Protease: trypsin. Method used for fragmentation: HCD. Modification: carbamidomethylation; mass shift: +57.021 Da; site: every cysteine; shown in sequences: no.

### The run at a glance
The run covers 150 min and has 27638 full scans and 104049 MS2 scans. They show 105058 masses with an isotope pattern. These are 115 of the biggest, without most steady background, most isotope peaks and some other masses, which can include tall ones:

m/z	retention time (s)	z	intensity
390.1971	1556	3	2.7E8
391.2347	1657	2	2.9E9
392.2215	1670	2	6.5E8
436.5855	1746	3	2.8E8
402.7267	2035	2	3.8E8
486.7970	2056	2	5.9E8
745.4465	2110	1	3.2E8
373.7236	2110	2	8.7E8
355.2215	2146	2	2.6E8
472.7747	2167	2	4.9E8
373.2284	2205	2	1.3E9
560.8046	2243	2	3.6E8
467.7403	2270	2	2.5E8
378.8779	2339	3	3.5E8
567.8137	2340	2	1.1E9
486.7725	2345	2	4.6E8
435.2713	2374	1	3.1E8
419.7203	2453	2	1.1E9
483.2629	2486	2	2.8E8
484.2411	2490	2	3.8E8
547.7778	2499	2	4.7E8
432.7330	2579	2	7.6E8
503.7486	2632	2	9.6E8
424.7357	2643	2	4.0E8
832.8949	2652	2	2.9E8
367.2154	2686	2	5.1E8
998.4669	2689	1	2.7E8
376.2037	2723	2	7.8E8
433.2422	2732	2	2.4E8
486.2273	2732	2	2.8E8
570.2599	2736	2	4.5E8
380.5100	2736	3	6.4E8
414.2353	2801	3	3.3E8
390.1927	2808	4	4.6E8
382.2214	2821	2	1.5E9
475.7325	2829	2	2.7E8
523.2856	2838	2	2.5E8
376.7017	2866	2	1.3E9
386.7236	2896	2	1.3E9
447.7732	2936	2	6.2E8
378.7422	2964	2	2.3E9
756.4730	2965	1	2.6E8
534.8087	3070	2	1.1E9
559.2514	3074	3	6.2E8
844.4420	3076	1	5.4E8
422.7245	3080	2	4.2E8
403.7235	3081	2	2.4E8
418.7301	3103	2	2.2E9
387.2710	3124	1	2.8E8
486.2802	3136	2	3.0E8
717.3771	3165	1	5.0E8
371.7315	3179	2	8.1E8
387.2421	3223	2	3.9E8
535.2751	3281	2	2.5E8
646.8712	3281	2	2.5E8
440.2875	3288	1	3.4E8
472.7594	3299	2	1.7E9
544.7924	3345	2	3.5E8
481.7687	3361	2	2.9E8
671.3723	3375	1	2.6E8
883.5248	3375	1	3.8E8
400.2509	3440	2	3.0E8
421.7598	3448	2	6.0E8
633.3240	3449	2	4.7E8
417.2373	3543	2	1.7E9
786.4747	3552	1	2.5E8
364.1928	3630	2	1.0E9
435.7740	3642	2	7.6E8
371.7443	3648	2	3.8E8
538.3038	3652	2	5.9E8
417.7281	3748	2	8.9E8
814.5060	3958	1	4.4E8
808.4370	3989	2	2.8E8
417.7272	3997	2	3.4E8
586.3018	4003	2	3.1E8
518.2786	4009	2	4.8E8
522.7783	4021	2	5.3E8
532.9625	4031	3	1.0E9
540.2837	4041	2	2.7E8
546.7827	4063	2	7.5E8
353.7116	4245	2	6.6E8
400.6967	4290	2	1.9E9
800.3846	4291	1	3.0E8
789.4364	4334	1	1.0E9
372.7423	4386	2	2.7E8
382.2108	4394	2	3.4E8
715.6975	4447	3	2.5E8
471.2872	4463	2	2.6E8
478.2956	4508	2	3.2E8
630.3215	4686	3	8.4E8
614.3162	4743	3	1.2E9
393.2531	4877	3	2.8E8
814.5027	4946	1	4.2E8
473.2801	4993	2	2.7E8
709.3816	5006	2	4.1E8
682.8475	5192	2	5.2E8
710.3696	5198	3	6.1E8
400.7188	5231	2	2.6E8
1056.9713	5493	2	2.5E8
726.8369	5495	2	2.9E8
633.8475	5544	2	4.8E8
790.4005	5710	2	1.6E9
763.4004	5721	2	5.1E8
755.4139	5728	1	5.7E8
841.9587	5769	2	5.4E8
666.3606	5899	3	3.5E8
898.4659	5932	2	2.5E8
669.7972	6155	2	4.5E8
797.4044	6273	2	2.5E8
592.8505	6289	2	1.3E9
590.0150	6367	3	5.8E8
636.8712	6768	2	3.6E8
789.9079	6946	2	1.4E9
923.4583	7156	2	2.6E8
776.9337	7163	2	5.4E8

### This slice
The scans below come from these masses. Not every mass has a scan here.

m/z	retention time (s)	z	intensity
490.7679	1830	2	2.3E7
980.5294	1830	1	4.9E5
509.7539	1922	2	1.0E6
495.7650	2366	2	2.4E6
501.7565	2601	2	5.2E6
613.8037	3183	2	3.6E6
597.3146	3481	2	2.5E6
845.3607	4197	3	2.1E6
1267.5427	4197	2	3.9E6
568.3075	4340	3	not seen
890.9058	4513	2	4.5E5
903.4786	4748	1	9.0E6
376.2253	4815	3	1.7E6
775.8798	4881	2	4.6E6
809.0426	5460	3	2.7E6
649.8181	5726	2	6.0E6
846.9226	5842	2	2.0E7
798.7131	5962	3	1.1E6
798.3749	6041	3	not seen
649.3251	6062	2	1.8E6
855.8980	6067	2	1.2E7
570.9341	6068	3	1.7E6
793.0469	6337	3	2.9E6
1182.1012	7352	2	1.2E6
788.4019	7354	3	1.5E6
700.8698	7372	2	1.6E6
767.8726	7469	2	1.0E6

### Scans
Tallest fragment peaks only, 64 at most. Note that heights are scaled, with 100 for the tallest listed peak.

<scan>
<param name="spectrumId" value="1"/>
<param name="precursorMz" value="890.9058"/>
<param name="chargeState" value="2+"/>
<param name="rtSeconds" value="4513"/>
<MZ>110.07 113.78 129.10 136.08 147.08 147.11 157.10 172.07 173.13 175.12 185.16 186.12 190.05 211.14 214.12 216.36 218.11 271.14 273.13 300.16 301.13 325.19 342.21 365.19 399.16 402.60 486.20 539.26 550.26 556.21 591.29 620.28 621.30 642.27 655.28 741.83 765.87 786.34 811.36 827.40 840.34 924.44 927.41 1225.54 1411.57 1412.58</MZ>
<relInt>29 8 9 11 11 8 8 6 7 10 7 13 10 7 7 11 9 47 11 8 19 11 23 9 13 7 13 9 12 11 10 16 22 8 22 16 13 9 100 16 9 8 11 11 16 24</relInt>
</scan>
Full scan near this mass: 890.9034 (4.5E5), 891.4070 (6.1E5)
Candidate: VGNVGEDDAIPEVSHAGD - 0.99
Fragment annotation: 399.16 is y4; 486.20 is y5; 811.36 is y8; 924.44 is y9; 1225.54 is y12; 157.10 is b2; 271.14 is b3; 840.34 is b9-NH3; 129.10 is a2; 172.07 is int GN; 186.12 is int NV-CO; 214.12 is int NV; 300.16 is int DAI; 550.26 is int PEVSH; 621.30 is int PEVSHA; 110.07 is imm(H)

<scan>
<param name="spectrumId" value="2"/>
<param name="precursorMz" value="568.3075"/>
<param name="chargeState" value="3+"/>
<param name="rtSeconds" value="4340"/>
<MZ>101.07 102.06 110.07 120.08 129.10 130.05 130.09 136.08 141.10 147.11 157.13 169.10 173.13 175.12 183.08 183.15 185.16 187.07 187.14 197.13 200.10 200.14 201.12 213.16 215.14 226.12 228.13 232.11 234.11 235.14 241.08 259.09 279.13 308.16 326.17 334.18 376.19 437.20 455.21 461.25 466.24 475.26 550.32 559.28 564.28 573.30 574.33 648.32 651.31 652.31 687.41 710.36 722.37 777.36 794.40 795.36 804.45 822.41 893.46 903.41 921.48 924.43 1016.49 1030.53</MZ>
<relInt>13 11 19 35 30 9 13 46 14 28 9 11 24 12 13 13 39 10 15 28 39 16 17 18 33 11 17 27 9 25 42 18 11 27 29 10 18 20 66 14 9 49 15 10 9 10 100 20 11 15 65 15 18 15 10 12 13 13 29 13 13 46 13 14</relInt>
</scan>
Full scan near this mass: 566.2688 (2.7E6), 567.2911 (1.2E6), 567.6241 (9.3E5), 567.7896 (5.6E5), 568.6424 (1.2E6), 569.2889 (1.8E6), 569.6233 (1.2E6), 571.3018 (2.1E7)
Candidate: AQLTSSSGGNIIVVSNR - 0.90
Fragment annotation: 175.12 is y1; 376.19 is y3; 475.26 is y4; 574.33 is y5; 687.41 is y6; 200.10 is b2; 903.41 is b10; 1016.49 is b11; 183.08 is b2-NH3; 101.07 is imm(Q)

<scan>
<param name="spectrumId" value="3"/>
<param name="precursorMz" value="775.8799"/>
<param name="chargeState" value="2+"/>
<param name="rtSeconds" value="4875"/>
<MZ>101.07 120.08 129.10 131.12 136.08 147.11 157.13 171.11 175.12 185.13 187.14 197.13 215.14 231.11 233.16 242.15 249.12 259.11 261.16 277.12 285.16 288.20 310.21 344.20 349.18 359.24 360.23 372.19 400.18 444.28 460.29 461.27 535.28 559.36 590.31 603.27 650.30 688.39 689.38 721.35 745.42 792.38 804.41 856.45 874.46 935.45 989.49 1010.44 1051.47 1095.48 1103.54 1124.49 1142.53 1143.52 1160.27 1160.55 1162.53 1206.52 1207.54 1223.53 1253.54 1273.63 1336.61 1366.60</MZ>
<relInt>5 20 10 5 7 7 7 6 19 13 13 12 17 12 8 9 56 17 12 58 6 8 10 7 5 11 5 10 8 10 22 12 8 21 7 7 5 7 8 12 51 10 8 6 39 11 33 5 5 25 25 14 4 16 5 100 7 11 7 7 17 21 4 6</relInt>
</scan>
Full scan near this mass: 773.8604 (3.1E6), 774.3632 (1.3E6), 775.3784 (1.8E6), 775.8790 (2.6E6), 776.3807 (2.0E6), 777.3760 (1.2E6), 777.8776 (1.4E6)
Candidate: ITLQCMDVETVNK - 0.99
Fragment annotation: 147.11 is y1; 261.16 is y2; 360.23 is y3; 461.27 is y4; 590.31 is y5; 689.38 is y6; 804.41 is y7; 935.45 is y8; 1095.48 is y9; 1223.53 is y10; 1336.61 is y11; 215.14 is b2; 129.10 is y1-H2O; 1206.52 is y10-NH3; 603.27 is y10-H2O++; 197.13 is b2-H2O; 310.21 is b3-H2O; 187.14 is a2; 101.07 is imm(Q)
Likely also present: EFIGNDEGEVTAIR (2+), giving 175.12 is y1; 277.12 is b2; 288.20 is y2; 359.24 is y3; 460.29 is y4; 559.36 is y5; 688.39 is y6; 745.42 is y7; 874.46 is y8; 989.49 is y9; 1103.54 is y10; 1160.55 is y11; 1273.63 is y12

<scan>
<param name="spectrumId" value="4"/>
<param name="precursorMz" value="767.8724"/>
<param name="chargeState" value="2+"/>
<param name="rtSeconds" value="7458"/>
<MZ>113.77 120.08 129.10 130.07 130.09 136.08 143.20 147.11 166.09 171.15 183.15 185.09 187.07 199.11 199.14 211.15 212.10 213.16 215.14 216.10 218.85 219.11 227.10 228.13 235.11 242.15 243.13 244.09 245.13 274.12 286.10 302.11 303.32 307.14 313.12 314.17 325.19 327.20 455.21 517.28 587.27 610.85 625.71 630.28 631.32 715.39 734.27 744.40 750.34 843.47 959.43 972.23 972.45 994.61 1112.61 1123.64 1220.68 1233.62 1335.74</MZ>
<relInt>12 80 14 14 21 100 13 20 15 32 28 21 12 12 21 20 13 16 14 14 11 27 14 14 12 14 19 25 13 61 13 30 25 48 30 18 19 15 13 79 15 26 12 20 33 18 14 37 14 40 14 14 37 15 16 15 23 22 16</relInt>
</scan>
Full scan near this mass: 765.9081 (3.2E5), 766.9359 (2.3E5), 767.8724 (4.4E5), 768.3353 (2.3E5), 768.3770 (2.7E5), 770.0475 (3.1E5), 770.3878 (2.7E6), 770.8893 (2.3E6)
Candidate: DWENFVLNPICK - 0.99
Fragment annotation: 147.11 is y1; 307.14 is y2; 517.28 is y4; 631.32 is y5; 744.40 is y6; 843.47 is y7; 1233.62 is y10; 302.11 is b2; 129.10 is y1-H2O; 130.09 is y1-NH3; 274.12 is a2; 325.19 is int LNP; 327.20 is int VLN; 120.08 is imm(F)

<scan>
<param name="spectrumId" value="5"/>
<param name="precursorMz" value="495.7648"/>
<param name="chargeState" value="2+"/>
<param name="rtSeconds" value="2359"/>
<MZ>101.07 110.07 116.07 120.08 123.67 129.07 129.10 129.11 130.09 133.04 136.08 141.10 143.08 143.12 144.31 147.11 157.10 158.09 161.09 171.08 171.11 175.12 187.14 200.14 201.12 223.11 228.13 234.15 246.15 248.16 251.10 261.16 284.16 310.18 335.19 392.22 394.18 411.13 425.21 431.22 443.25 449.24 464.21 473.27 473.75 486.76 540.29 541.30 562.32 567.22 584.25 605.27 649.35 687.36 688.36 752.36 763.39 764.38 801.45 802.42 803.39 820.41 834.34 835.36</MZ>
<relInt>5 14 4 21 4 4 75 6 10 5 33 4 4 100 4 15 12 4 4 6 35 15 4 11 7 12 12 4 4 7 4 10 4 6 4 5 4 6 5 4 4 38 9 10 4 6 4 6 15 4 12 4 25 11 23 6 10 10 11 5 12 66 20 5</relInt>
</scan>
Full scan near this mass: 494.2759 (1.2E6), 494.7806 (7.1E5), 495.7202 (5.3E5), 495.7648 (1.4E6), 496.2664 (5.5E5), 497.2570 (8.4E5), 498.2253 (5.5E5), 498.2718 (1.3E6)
Candidate: GLGNSLGGSTK - 0.99
Fragment annotation: 147.11 is y1; 248.16 is y2; 335.19 is y3; 392.22 is y4; 449.24 is y5; 562.32 is y6; 649.35 is y7; 763.39 is y8; 820.41 is y9; 171.11 is b2; 228.13 is b3; 129.10 is y1-H2O; 130.09 is y1-NH3; 431.22 is y5-H2O; 803.39 is y9-NH3; 143.12 is a2; 200.14 is a3; 486.76 is p-H2O++; 201.12 is int SL

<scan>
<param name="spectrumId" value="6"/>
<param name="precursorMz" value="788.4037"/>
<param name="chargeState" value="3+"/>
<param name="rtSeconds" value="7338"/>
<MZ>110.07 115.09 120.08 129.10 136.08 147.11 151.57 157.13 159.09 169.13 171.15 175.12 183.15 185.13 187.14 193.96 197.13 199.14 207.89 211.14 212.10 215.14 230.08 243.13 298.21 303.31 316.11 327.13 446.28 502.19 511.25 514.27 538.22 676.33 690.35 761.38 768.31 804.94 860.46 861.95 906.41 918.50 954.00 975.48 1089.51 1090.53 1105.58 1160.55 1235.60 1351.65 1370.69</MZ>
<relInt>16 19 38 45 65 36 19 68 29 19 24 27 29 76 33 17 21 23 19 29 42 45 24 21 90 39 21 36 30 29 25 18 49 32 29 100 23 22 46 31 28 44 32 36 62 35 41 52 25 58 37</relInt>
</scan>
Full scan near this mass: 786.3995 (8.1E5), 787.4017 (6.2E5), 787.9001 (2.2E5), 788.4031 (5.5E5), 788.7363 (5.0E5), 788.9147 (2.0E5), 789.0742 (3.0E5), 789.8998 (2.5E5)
Candidate: ALLASPNPNDPLANDVAEDWIK - 0.99
Fragment annotation: 147.11 is y1; 446.28 is y3; 690.35 is y5; 761.38 is y6; 860.46 is y7; 975.48 is y8; 1089.51 is y9; 1160.55 is y10; 1370.69 is y12; 185.13 is b2; 298.21 is b3; 129.10 is y1-H2O; 157.13 is a2; 316.11 is int AED; 327.13 is int PND; 502.19 is int AEDW; 511.25 is int PLAND; 538.22 is int PNPND; 159.09 is imm(W)

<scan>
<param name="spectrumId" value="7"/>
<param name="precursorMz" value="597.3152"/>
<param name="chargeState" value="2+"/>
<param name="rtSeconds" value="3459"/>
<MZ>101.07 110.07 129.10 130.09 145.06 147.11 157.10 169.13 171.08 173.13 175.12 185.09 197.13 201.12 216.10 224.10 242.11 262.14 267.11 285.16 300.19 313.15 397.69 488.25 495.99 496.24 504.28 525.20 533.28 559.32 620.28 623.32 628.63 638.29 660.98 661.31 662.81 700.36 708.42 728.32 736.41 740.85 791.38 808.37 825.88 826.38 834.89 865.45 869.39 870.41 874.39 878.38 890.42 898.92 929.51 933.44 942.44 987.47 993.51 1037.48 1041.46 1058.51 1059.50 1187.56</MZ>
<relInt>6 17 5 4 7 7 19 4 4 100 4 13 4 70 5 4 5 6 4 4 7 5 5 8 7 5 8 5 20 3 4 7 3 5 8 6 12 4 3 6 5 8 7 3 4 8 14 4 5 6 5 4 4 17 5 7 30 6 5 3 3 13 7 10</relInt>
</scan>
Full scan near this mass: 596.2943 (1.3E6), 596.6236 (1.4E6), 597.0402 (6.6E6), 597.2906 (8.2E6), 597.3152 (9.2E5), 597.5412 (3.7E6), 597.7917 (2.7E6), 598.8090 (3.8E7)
Candidate: TVQEISTM(ox)IR - 0.99
Fragment annotation: 175.12 is y1; 623.32 is y5; 736.41 is y6; 865.45 is y7; 993.51 is y8; 201.12 is b2; 559.32 is y5-CH4SO; 929.51 is y8-CH4SO; 488.25 is y8-H2O++; 173.13 is a2; 101.07 is imm(Q)

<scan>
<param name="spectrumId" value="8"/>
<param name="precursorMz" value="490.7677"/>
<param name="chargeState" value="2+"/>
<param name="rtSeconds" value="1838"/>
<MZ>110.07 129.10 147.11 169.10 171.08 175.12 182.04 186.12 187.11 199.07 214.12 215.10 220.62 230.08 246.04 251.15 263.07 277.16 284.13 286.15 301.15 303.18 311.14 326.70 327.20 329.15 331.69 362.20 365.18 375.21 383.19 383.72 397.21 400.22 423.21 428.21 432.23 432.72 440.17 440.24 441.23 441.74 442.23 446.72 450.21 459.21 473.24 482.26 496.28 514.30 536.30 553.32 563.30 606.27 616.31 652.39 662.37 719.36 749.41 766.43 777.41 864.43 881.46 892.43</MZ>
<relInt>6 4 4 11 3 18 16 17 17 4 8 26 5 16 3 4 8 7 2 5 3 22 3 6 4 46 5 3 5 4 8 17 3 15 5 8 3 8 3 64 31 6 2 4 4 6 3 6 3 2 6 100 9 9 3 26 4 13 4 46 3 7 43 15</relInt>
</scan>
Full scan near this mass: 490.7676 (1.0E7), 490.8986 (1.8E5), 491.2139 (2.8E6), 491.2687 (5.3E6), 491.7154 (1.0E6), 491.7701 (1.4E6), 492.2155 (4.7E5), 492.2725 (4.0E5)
Candidate: VDNVLHQR - 0.99
Fragment annotation: 175.12 is y1; 303.18 is y2; 440.24 is y3; 553.32 is y4; 277.16 is y4++; 652.39 is y5; 326.70 is y5++; 766.43 is y6; 383.72 is y6++; 881.46 is y7; 441.23 is y7++; 215.10 is b2; 329.15 is b3; 428.21 is b4; 286.15 is y2-NH3; 423.21 is y3-NH3; 536.30 is y4-NH3; 749.41 is y6-NH3; 375.21 is y6-NH3++; 864.43 is y7-NH3; 432.23 is y7-H2O++; 432.72 is y7-NH3++; 311.14 is b3-H2O; 187.11 is a2; 301.15 is a3; 400.22 is a4; 482.26 is p-NH3++; 186.12 is int NV-CO; 214.12 is int NV; 230.08 is int DN; 251.15 is int LH; 327.20 is int NVL; 442.23 is int DNVL; 110.07 is imm(H)

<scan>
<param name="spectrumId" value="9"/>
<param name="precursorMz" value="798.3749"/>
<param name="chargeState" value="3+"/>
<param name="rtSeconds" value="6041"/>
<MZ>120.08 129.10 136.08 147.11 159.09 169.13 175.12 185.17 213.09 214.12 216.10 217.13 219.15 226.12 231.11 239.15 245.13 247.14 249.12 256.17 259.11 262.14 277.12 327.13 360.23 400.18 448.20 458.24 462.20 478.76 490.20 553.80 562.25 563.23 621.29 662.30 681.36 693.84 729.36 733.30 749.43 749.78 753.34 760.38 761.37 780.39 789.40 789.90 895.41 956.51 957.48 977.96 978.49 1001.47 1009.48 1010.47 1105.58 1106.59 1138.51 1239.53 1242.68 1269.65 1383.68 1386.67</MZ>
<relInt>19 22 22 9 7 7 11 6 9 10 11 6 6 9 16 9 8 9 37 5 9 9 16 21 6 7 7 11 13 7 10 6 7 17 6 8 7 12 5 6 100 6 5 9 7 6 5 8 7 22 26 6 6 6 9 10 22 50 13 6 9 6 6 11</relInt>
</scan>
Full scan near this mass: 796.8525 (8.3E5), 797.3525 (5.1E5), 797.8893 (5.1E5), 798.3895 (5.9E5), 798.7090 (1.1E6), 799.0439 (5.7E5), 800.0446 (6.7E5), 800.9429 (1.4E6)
Candidate: EFVNNM(ox)WAWDKPVVVNGEDK - 0.90
Fragment annotation: 147.11 is y1; 262.14 is y2; 448.20 is y4; 562.25 is y5; 760.38 is y7; 956.51 is y9; 478.76 is y9++; 1009.48 is y17++; 277.12 is b2; 129.10 is y1-H2O; 259.11 is b2-H2O; 733.30 is b6-H2O; 249.12 is a2; 400.18 is int VNGE; 120.08 is imm(F); 159.09 is imm(W)

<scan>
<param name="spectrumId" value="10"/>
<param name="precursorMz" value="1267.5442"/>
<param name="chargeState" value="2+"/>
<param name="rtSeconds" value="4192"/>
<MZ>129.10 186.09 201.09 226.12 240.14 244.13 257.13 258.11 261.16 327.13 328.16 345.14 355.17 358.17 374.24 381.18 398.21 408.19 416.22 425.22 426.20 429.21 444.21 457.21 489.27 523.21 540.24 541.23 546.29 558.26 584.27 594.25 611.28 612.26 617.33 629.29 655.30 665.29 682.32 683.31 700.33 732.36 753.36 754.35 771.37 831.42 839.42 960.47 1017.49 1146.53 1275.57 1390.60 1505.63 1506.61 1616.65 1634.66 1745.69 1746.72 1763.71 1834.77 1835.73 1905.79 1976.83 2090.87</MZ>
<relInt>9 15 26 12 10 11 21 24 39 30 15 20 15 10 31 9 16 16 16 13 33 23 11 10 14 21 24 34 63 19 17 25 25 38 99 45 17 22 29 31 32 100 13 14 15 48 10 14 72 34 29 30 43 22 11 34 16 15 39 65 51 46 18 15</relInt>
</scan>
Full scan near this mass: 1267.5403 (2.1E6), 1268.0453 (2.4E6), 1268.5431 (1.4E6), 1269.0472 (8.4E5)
Candidate: AEGSVNAAAEEDDEEGEVDAGDLNK - 0.99
Fragment annotation: 261.16 is y2; 374.24 is y3; 489.27 is y4; 546.29 is y5; 617.33 is y6; 732.36 is y7; 831.42 is y8; 960.47 is y9; 1017.49 is y10; 1146.53 is y11; 1275.57 is y12; 1390.60 is y13; 1505.63 is y14; 1634.66 is y15; 1763.71 is y16; 1834.77 is y17; 1905.79 is y18; 1976.83 is y19; 2090.87 is y20; 201.09 is b2; 258.11 is b3; 345.14 is b4; 444.21 is b5; 558.26 is b6; 629.29 is b7; 700.33 is b8; 771.37 is b9; 129.10 is y1-H2O; 244.13 is y2-NH3; 1616.65 is y15-H2O; 1745.69 is y16-H2O; 327.13 is b4-H2O; 426.20 is b5-H2O; 540.24 is b6-H2O; 541.23 is b6-NH3; 611.28 is b7-H2O; 612.26 is b7-NH3; 682.32 is b8-H2O; 683.31 is b8-NH3; 753.36 is b9-H2O; 416.22 is a5; 186.09 is int NA; 257.13 is int NAA; 328.16 is int NAAA; 358.17 is int GSVN

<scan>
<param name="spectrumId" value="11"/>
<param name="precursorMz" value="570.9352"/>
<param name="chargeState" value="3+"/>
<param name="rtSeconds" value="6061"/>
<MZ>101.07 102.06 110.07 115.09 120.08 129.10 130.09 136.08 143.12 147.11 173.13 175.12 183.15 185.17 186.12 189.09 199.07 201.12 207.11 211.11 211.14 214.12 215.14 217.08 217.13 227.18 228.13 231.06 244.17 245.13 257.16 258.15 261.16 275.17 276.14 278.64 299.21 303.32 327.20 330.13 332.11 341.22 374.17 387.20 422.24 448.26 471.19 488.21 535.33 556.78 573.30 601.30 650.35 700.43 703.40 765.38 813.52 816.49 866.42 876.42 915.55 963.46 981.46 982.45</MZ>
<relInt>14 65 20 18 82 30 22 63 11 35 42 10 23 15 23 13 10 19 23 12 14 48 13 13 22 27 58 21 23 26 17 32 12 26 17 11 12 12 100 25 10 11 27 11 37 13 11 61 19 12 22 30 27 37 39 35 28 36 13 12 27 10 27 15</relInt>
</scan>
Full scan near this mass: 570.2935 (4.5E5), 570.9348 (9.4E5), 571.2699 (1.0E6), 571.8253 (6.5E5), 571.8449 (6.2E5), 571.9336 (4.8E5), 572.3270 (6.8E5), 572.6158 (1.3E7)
Candidate: PFENLEDTDDIFQK - 0.99
Fragment annotation: 147.11 is y1; 275.17 is y2; 422.24 is y3; 535.33 is y4; 650.35 is y5; 765.38 is y6; 866.42 is y7; 981.46 is y8; 245.13 is b2; 374.17 is b3; 488.21 is b4; 601.30 is b5; 129.10 is y1-H2O; 130.09 is y1-NH3; 257.16 is y2-H2O; 258.15 is y2-NH3; 963.46 is y8-H2O; 471.19 is b4-NH3; 217.13 is a2; 573.30 is a5; 332.11 is int DTD; 101.07 is imm(Q); 102.06 is imm(E); 120.08 is imm(F)

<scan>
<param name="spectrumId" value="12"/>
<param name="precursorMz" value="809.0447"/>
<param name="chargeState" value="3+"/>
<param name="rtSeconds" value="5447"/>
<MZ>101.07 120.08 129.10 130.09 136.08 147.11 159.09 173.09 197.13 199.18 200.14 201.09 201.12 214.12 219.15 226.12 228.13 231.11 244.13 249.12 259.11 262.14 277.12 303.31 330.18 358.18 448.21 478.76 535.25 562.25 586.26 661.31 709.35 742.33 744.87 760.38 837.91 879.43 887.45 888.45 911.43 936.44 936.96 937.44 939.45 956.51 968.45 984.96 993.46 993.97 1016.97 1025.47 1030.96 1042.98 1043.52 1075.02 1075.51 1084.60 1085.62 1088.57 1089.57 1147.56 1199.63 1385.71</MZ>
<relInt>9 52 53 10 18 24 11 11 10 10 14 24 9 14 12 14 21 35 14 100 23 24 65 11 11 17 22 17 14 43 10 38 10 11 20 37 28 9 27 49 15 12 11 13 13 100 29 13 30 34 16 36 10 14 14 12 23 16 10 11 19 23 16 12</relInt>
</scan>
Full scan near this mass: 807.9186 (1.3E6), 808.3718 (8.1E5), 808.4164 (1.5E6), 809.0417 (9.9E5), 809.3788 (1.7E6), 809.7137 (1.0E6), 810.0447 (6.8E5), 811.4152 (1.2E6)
Compared with scan 9, the neutral mass is about 32.01 Da heavier. The peaks in common include that scan's b2, y1, y2, y4, y5, y7, y9 and y9++. Moved by the same mass, divided by the ion's charge: that scan's y17++ to 1025.47.
Candidate: EFVNNM(ox)WAW(diox)DKPVVVNGEDK - 0.80; else EFVNNM(ox)W(diox)AWDKPVVVNGEDK - 0.10
Fragment annotation for the leading candidate: 147.11 is y1; 262.14 is y2; 448.21 is y4; 562.25 is y5; 661.31 is y6; 760.38 is y7; 956.51 is y9; 478.76 is y9++; 1084.60 is y10; 1199.63 is y11; 709.35 is y12++; 744.87 is y13++; 837.91 is y14++; 911.43 is y15++; 968.45 is y16++; 1025.47 is y17++; 1075.02 is y18++; 277.12 is b2; 129.10 is y1-H2O; 130.09 is y1-NH3; 244.13 is y2-H2O; 879.43 is y15-CH4SO++; 1016.97 is y17-NH3++; 259.11 is b2-H2O; 358.18 is b3-H2O; 586.26 is b5-H2O; 249.12 is a2; 197.13 is int PV; 214.12 is int VN; 120.08 is imm(F); 159.09 is imm(W); 1075.51 is y18++ isotope

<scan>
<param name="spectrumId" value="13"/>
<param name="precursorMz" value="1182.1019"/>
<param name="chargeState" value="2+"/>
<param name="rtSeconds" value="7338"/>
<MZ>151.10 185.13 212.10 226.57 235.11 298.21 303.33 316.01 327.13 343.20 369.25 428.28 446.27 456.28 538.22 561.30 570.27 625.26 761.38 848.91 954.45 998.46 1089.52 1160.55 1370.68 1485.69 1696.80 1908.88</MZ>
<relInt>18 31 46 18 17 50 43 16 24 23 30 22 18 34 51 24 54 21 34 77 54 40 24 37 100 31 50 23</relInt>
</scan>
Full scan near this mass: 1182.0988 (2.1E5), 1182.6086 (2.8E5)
The same neutral mass as scan 6, at another charge and at about the same time. Shared peaks include scan 6's b2, b3, y3, y6, y9, y10 and y12.
Candidate: ALLASPNPNDPLANDVAEDWIK - 0.99
Fragment annotation: 446.27 is y3; 561.30 is y4; 761.38 is y6; 1089.52 is y9; 1160.55 is y10; 1370.68 is y12; 1696.80 is y15; 848.91 is y15++; 954.45 is y17++; 185.13 is b2; 298.21 is b3; 369.25 is b4; 456.28 is b5; 428.28 is a5; 212.10 is int PN; 538.22 is int PNPND

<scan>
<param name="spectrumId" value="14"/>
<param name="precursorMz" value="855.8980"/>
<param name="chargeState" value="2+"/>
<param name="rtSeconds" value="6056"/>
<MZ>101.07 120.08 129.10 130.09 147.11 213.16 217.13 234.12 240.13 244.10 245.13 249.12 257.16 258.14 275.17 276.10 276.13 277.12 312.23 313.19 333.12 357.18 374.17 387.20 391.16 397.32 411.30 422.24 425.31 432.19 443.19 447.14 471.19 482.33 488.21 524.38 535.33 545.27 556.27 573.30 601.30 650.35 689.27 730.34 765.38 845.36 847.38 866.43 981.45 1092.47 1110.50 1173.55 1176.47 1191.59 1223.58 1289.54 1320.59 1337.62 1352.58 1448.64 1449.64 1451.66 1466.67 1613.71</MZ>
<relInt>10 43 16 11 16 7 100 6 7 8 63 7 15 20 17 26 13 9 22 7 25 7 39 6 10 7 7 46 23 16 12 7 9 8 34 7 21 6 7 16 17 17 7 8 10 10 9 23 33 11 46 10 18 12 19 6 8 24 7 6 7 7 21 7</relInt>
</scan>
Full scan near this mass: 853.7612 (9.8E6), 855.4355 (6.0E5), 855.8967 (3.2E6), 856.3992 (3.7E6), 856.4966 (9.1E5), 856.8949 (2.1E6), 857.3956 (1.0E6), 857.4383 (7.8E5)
Same neutral mass as scan 11, in a different charge state and at about the same time. Recurring here: scan 11's y1, y2, y3, y4, y5, y6, y7 and y8.
Candidate: PFENLEDTDDIFQK - 0.99
Fragment annotation: 147.11 is y1; 275.17 is y2; 422.24 is y3; 535.33 is y4; 650.35 is y5; 765.38 is y6; 866.43 is y7; 981.45 is y8; 1110.50 is y9; 1223.58 is y10; 1337.62 is y11; 1466.67 is y12; 245.13 is b2; 374.17 is b3; 488.21 is b4; 601.30 is b5; 730.34 is b6; 845.36 is b7; 1176.47 is b10; 129.10 is y1-H2O; 130.09 is y1-NH3; 257.16 is y2-H2O; 258.14 is y2-NH3; 1092.47 is y9-H2O; 1320.59 is y11-NH3; 1449.64 is y12-NH3; 471.19 is b4-NH3; 217.13 is a2; 573.30 is a5; 847.38 is p-NH3++; 244.10 is int EN; 249.12 is int FE-CO; 276.13 is int FQ; 277.12 is int FE; 357.18 is int ENL; 391.16 is int FEN; 447.14 is int DTDD; 101.07 is imm(Q); 120.08 is imm(F)

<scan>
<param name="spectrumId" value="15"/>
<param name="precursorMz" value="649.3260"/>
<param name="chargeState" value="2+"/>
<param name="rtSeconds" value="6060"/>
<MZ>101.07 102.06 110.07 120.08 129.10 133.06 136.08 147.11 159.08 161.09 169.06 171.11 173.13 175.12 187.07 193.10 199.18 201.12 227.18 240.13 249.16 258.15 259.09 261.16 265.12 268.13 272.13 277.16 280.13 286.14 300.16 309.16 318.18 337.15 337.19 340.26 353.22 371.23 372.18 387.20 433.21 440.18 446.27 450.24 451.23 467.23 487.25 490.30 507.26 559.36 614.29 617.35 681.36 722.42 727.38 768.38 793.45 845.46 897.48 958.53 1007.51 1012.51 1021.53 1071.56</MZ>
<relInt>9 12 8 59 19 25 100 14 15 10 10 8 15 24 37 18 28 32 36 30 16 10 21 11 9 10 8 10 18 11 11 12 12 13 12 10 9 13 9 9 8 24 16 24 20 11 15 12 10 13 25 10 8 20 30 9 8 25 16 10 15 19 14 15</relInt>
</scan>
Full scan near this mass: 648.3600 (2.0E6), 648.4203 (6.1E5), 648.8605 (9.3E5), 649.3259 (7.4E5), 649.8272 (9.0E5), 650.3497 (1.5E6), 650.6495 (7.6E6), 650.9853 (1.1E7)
Candidate: EGVDGLLYNW(kyn)K - 0.90
Fragment annotation: 147.11 is y1; 337.19 is y2; 451.23 is y3; 614.29 is y4; 727.38 is y5; 897.48 is y7; 1012.51 is y8; 187.07 is b2; 286.14 is b3; 129.10 is y1-H2O; 169.06 is b2-H2O; 268.13 is b3-H2O; 440.18 is b5-H2O; 102.06 is a1; 159.08 is a2; 258.15 is a3; 272.13 is int GVD; 136.08 is imm(Y)

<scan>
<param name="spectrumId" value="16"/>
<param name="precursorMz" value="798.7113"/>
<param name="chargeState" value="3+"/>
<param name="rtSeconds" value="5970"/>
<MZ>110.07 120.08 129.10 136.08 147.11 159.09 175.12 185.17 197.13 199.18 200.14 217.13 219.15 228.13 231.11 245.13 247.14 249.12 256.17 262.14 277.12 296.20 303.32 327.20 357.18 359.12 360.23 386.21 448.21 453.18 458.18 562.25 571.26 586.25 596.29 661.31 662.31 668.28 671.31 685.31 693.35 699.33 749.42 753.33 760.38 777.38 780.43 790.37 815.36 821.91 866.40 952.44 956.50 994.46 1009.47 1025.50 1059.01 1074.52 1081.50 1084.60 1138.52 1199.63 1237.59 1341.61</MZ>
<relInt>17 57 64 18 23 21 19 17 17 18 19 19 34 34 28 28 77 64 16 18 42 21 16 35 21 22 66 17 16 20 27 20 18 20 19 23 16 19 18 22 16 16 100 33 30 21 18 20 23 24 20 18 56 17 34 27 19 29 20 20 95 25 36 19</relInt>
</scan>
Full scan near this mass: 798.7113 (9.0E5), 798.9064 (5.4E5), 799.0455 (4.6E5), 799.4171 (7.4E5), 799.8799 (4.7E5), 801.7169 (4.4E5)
Candidate: EFVNNM(ox)WAWDKPVVVNGEDK isolated at M+1 - 0.98
Fragment annotation: 147.11 is y1; 262.14 is y2; 448.21 is y4; 562.25 is y5; 661.31 is y6; 760.38 is y7; 956.50 is y9; 1084.60 is y10; 1199.63 is y11; 693.35 is y12++; 821.91 is y14++; 952.44 is y16++; 1009.47 is y17++; 1059.01 is y18++; 277.12 is b2; 129.10 is y1-H2O; 249.12 is a2; 296.20 is int PVV; 120.08 is imm(F); 159.09 is imm(W)

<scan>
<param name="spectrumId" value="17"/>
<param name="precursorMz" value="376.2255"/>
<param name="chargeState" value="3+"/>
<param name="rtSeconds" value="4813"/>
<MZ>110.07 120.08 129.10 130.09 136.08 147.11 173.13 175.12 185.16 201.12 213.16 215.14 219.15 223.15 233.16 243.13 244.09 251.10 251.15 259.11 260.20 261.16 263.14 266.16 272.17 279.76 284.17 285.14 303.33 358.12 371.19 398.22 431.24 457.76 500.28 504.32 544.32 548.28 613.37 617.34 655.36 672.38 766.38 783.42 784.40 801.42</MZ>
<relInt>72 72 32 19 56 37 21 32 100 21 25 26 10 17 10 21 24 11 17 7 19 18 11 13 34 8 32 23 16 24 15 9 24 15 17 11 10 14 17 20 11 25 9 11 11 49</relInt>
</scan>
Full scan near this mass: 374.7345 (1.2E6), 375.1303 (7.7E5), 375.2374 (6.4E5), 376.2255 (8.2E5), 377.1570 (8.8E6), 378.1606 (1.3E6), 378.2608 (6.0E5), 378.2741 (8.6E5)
Candidate: IVIEQIFHK - 0.99
Fragment annotation: 147.11 is y1; 284.17 is y2; 431.24 is y3; 544.32 is y4; 672.38 is y5; 801.42 is y6; 457.76 is y7++; 213.16 is b2; 129.10 is y1-H2O; 130.09 is y1-NH3; 266.16 is y2-H2O; 655.36 is y5-NH3; 783.42 is y6-H2O; 784.40 is y6-NH3; 185.16 is a2; 215.14 is int IE-CO; 243.13 is int IE; 285.14 is int FH; 371.19 is int IEQ; 110.07 is imm(H); 120.08 is imm(F)

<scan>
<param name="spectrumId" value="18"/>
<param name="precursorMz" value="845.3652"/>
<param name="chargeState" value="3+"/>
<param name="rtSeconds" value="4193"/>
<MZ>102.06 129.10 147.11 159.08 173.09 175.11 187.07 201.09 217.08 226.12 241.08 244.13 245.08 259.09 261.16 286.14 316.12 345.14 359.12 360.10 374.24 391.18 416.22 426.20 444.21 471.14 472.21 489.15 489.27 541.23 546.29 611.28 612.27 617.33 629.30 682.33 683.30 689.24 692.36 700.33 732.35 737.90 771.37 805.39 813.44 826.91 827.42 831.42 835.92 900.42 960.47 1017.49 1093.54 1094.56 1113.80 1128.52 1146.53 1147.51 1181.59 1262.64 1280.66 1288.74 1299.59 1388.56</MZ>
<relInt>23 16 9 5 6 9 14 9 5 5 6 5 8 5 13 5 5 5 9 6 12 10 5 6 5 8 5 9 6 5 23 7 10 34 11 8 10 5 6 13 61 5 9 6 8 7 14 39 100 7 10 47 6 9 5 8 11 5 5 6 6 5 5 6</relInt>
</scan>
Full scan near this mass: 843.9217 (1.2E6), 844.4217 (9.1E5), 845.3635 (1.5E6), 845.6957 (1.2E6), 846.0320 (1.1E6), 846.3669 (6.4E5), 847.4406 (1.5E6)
Same neutral mass as scan 10, in a different charge state and at about the same time. The peaks in common include scan 10's y4, y5, y6, y7, y8, y9, y10 and y11.
Candidate: AEGSVNAAAEEDDEEGEVDAGDLNK - 0.99
Fragment annotation: 147.11 is y1; 261.16 is y2; 374.24 is y3; 489.27 is y4; 546.29 is y5; 617.33 is y6; 732.35 is y7; 831.42 is y8; 416.22 is y8++; 960.47 is y9; 1017.49 is y10; 1146.53 is y11; 201.09 is b2; 345.14 is b4; 444.21 is b5; 629.30 is b7; 700.33 is b8; 771.37 is b9; 900.42 is b10; 1388.56 is b14; 129.10 is y1-H2O; 244.13 is y2-NH3; 1128.52 is y11-H2O; 426.20 is b5-H2O; 541.23 is b6-NH3; 611.28 is b7-H2O; 612.27 is b7-NH3; 682.33 is b8-H2O; 683.30 is b8-NH3; 173.09 is a2; 159.08 is int EG-CO; 187.07 is int EG; 217.08 is int ED-CO; 241.08 is int EE-H2O; 245.08 is int ED; 259.09 is int EE; 286.14 is int GEV; 316.12 is int EEG; 360.10 is int EDD; 489.15 is int EEDD; 102.06 is imm(E)

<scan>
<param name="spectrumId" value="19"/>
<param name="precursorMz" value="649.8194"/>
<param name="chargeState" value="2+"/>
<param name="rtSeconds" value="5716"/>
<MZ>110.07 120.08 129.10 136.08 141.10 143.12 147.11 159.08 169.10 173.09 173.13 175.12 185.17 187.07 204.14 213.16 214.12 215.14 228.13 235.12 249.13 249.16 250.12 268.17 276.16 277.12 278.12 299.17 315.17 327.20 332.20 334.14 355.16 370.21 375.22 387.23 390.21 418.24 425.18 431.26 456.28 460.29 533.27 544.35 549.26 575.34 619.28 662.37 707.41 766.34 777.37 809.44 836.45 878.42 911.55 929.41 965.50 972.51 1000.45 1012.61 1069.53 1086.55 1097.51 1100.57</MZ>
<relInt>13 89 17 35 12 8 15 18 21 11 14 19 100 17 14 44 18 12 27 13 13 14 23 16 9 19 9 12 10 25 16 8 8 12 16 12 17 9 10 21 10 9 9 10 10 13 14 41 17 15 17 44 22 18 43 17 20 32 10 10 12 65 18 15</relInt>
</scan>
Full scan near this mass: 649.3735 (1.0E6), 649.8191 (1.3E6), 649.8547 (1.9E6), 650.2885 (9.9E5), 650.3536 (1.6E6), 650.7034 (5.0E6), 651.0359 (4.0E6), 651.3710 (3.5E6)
Candidate: DAFEEYLVQGK - 0.99
Fragment annotation: 147.11 is y1; 204.14 is y2; 332.20 is y3; 431.26 is y4; 544.35 is y5; 707.41 is y6; 836.45 is y7; 965.50 is y8; 187.07 is b2; 334.14 is b3; 129.10 is y1-H2O; 315.17 is y3-NH3; 159.08 is a2; 120.08 is imm(F); 136.08 is imm(Y)

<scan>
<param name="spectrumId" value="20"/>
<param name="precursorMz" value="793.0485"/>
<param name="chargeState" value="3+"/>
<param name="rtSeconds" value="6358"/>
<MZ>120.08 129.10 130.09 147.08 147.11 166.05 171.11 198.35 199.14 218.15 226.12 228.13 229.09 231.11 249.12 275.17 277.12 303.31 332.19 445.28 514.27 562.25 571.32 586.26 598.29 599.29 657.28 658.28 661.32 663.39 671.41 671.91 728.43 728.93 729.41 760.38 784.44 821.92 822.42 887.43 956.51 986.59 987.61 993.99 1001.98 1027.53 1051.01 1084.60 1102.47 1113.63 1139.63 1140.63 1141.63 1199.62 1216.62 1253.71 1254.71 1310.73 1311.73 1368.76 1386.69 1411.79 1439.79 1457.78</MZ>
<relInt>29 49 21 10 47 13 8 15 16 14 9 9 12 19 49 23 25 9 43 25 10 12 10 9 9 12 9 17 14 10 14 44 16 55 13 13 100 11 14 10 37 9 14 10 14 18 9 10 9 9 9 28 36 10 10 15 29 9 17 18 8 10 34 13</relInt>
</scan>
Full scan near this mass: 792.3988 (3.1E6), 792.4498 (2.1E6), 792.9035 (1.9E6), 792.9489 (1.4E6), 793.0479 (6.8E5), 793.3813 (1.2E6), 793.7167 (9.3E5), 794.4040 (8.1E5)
Relative to scan 9, the neutral mass is about 15.98 Da lighter. Shared peaks include scan 9's b2, y1, y5, y7 and y9.
Candidate: EFVNNMWAWDKPVVVNGEDK - 0.99
Fragment annotation: 147.11 is y1; 562.25 is y5; 661.32 is y6; 760.38 is y7; 956.51 is y9; 1084.60 is y10; 1199.62 is y11; 821.92 is y14++; 887.43 is y15++; 1051.01 is y18++; 277.12 is b2; 993.99 is b17++; 129.10 is y1-H2O; 130.09 is y1-NH3; 586.26 is b5-H2O; 249.12 is a2; 120.08 is imm(F); 822.42 is y14++ isotope

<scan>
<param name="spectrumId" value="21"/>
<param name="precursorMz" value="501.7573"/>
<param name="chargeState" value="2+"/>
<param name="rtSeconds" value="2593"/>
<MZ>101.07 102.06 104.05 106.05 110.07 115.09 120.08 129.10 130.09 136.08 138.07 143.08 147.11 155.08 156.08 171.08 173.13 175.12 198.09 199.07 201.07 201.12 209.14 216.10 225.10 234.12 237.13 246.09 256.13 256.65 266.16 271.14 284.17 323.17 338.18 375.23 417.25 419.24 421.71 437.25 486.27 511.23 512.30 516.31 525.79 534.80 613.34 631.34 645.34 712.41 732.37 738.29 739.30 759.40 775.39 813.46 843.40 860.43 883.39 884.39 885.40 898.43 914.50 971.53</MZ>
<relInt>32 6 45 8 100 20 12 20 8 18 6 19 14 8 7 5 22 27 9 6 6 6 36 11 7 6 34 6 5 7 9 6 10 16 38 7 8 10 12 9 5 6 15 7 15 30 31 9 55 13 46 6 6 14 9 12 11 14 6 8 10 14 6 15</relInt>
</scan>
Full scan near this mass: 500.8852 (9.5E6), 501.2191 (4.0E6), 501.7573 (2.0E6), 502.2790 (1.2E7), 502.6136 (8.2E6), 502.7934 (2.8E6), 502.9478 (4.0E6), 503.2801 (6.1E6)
Candidate: AAQSPEMIR - 0.99
Fragment annotation: 175.12 is y1; 419.24 is y3; 645.34 is y5; 323.17 is y5++; 732.37 is y6; 860.43 is y7; 143.08 is b2; 271.14 is b3; 843.40 is y7-NH3; 421.71 is y7-H2O++; 115.09 is a2; 101.07 is imm(Q); 102.06 is imm(E); 104.05 is imm(M)

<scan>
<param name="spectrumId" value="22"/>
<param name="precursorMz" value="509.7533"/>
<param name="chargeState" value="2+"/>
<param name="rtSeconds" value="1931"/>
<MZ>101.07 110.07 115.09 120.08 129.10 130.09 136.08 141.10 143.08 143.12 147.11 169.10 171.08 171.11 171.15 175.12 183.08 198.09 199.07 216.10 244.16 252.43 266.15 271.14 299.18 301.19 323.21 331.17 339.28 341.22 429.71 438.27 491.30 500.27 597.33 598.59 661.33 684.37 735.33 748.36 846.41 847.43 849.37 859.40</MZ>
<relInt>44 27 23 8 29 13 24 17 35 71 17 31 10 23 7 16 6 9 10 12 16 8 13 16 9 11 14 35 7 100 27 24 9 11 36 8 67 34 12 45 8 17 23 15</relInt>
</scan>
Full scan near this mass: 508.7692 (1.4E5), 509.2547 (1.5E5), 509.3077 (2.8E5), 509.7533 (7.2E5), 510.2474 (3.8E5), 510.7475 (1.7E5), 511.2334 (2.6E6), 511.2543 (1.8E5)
Relative to scan 21, this peptide measures about 15.99 Da heavier. Recurring here: scan 21's b2, b3 and y1. Moved by the same mass, divided by the ion's charge: that scan's y5 to 661.33, y5++ to 331.17, y6 to 748.36.
Candidate: AAQSPEM(ox)IR - 0.95
Fragment annotation: 175.12 is y1; 661.33 is y5; 331.17 is y5++; 748.36 is y6; 143.08 is b2; 271.14 is b3; 597.33 is y5-CH4SO; 684.37 is y6-CH4SO; 859.40 is y7-NH3; 429.71 is y7-H2O++; 115.09 is a2; 101.07 is imm(Q)

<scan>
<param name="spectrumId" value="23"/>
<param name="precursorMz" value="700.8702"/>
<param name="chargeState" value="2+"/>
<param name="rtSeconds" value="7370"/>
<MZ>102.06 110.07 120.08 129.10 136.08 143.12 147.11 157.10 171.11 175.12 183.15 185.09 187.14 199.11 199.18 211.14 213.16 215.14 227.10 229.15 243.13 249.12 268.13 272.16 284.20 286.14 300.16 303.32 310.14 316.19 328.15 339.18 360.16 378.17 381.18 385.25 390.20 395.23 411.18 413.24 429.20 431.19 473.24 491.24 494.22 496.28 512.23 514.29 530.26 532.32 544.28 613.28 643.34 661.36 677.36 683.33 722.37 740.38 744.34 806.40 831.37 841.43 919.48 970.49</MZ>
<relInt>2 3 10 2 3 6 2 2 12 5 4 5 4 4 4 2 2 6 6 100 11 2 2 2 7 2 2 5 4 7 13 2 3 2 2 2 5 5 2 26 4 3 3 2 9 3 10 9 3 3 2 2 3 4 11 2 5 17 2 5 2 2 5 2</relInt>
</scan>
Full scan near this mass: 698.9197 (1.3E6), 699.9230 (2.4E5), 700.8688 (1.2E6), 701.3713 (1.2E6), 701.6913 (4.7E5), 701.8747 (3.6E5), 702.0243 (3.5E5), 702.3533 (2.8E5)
Candidate: AVLEFTPETPSPL - 0.99
Fragment annotation: 229.15 is y2; 316.19 is y3; 514.29 is y5; 643.34 is y6; 740.38 is y7; 841.43 is y8; 171.11 is b2; 284.20 is b3; 413.24 is b4; 661.36 is b6; 211.14 is y2-H2O; 496.28 is y5-H2O; 722.37 is y7-H2O; 395.23 is b4-H2O; 970.49 is b9-H2O; 143.12 is a2; 385.25 is a4; 157.10 is int PS-CO; 185.09 is int PS; 199.11 is int TP; 213.16 is int VL; 215.14 is int LE-CO; 227.10 is int PE; 243.13 is int LE; 249.12 is int FT; 268.13 is int TPS-H2O; 286.14 is int TPS; 310.14 is int TPE-H2O; 328.15 is int TPE; 390.20 is int LEF; 429.20 is int TPET; 512.23 is int PETPS; 102.06 is imm(E); 120.08 is imm(F)

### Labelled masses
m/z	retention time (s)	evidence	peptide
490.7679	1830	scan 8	VDNVLHQR
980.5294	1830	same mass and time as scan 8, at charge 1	VDNVLHQR
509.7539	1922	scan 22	AAQSPEM(ox)IR
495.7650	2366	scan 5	GLGNSLGGSTK
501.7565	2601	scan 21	AAQSPEMIR
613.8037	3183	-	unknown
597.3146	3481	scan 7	TVQEISTM(ox)IR
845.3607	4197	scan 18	AEGSVNAAAEEDDEEGEVDAGDLNK
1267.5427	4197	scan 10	AEGSVNAAAEEDDEEGEVDAGDLNK
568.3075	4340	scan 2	AQLTSSSGGNIIVVSNR
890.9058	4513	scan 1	VGNVGEDDAIPEVSHAGD
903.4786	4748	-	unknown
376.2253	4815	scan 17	IVIEQIFHK
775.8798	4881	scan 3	ITLQCMDVETVNK
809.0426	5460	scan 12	EFVNNM(ox)WAW(diox)DKPVVVNGEDK (site uncertain)
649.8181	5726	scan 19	DAFEEYLVQGK
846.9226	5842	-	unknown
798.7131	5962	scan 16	EFVNNM(ox)WAWDKPVVVNGEDK isolated at M+1
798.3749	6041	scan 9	EFVNNM(ox)WAWDKPVVVNGEDK
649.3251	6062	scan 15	EGVDGLLYNW(kyn)K
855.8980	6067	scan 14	PFENLEDTDDIFQK
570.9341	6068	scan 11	PFENLEDTDDIFQK
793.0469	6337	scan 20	EFVNNMWAWDKPVVVNGEDK
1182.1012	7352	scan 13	ALLASPNPNDPLANDVAEDWIK
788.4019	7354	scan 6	ALLASPNPNDPLANDVAEDWIK
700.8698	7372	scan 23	AVLEFTPETPSPL
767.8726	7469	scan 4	DWENFVLNPICK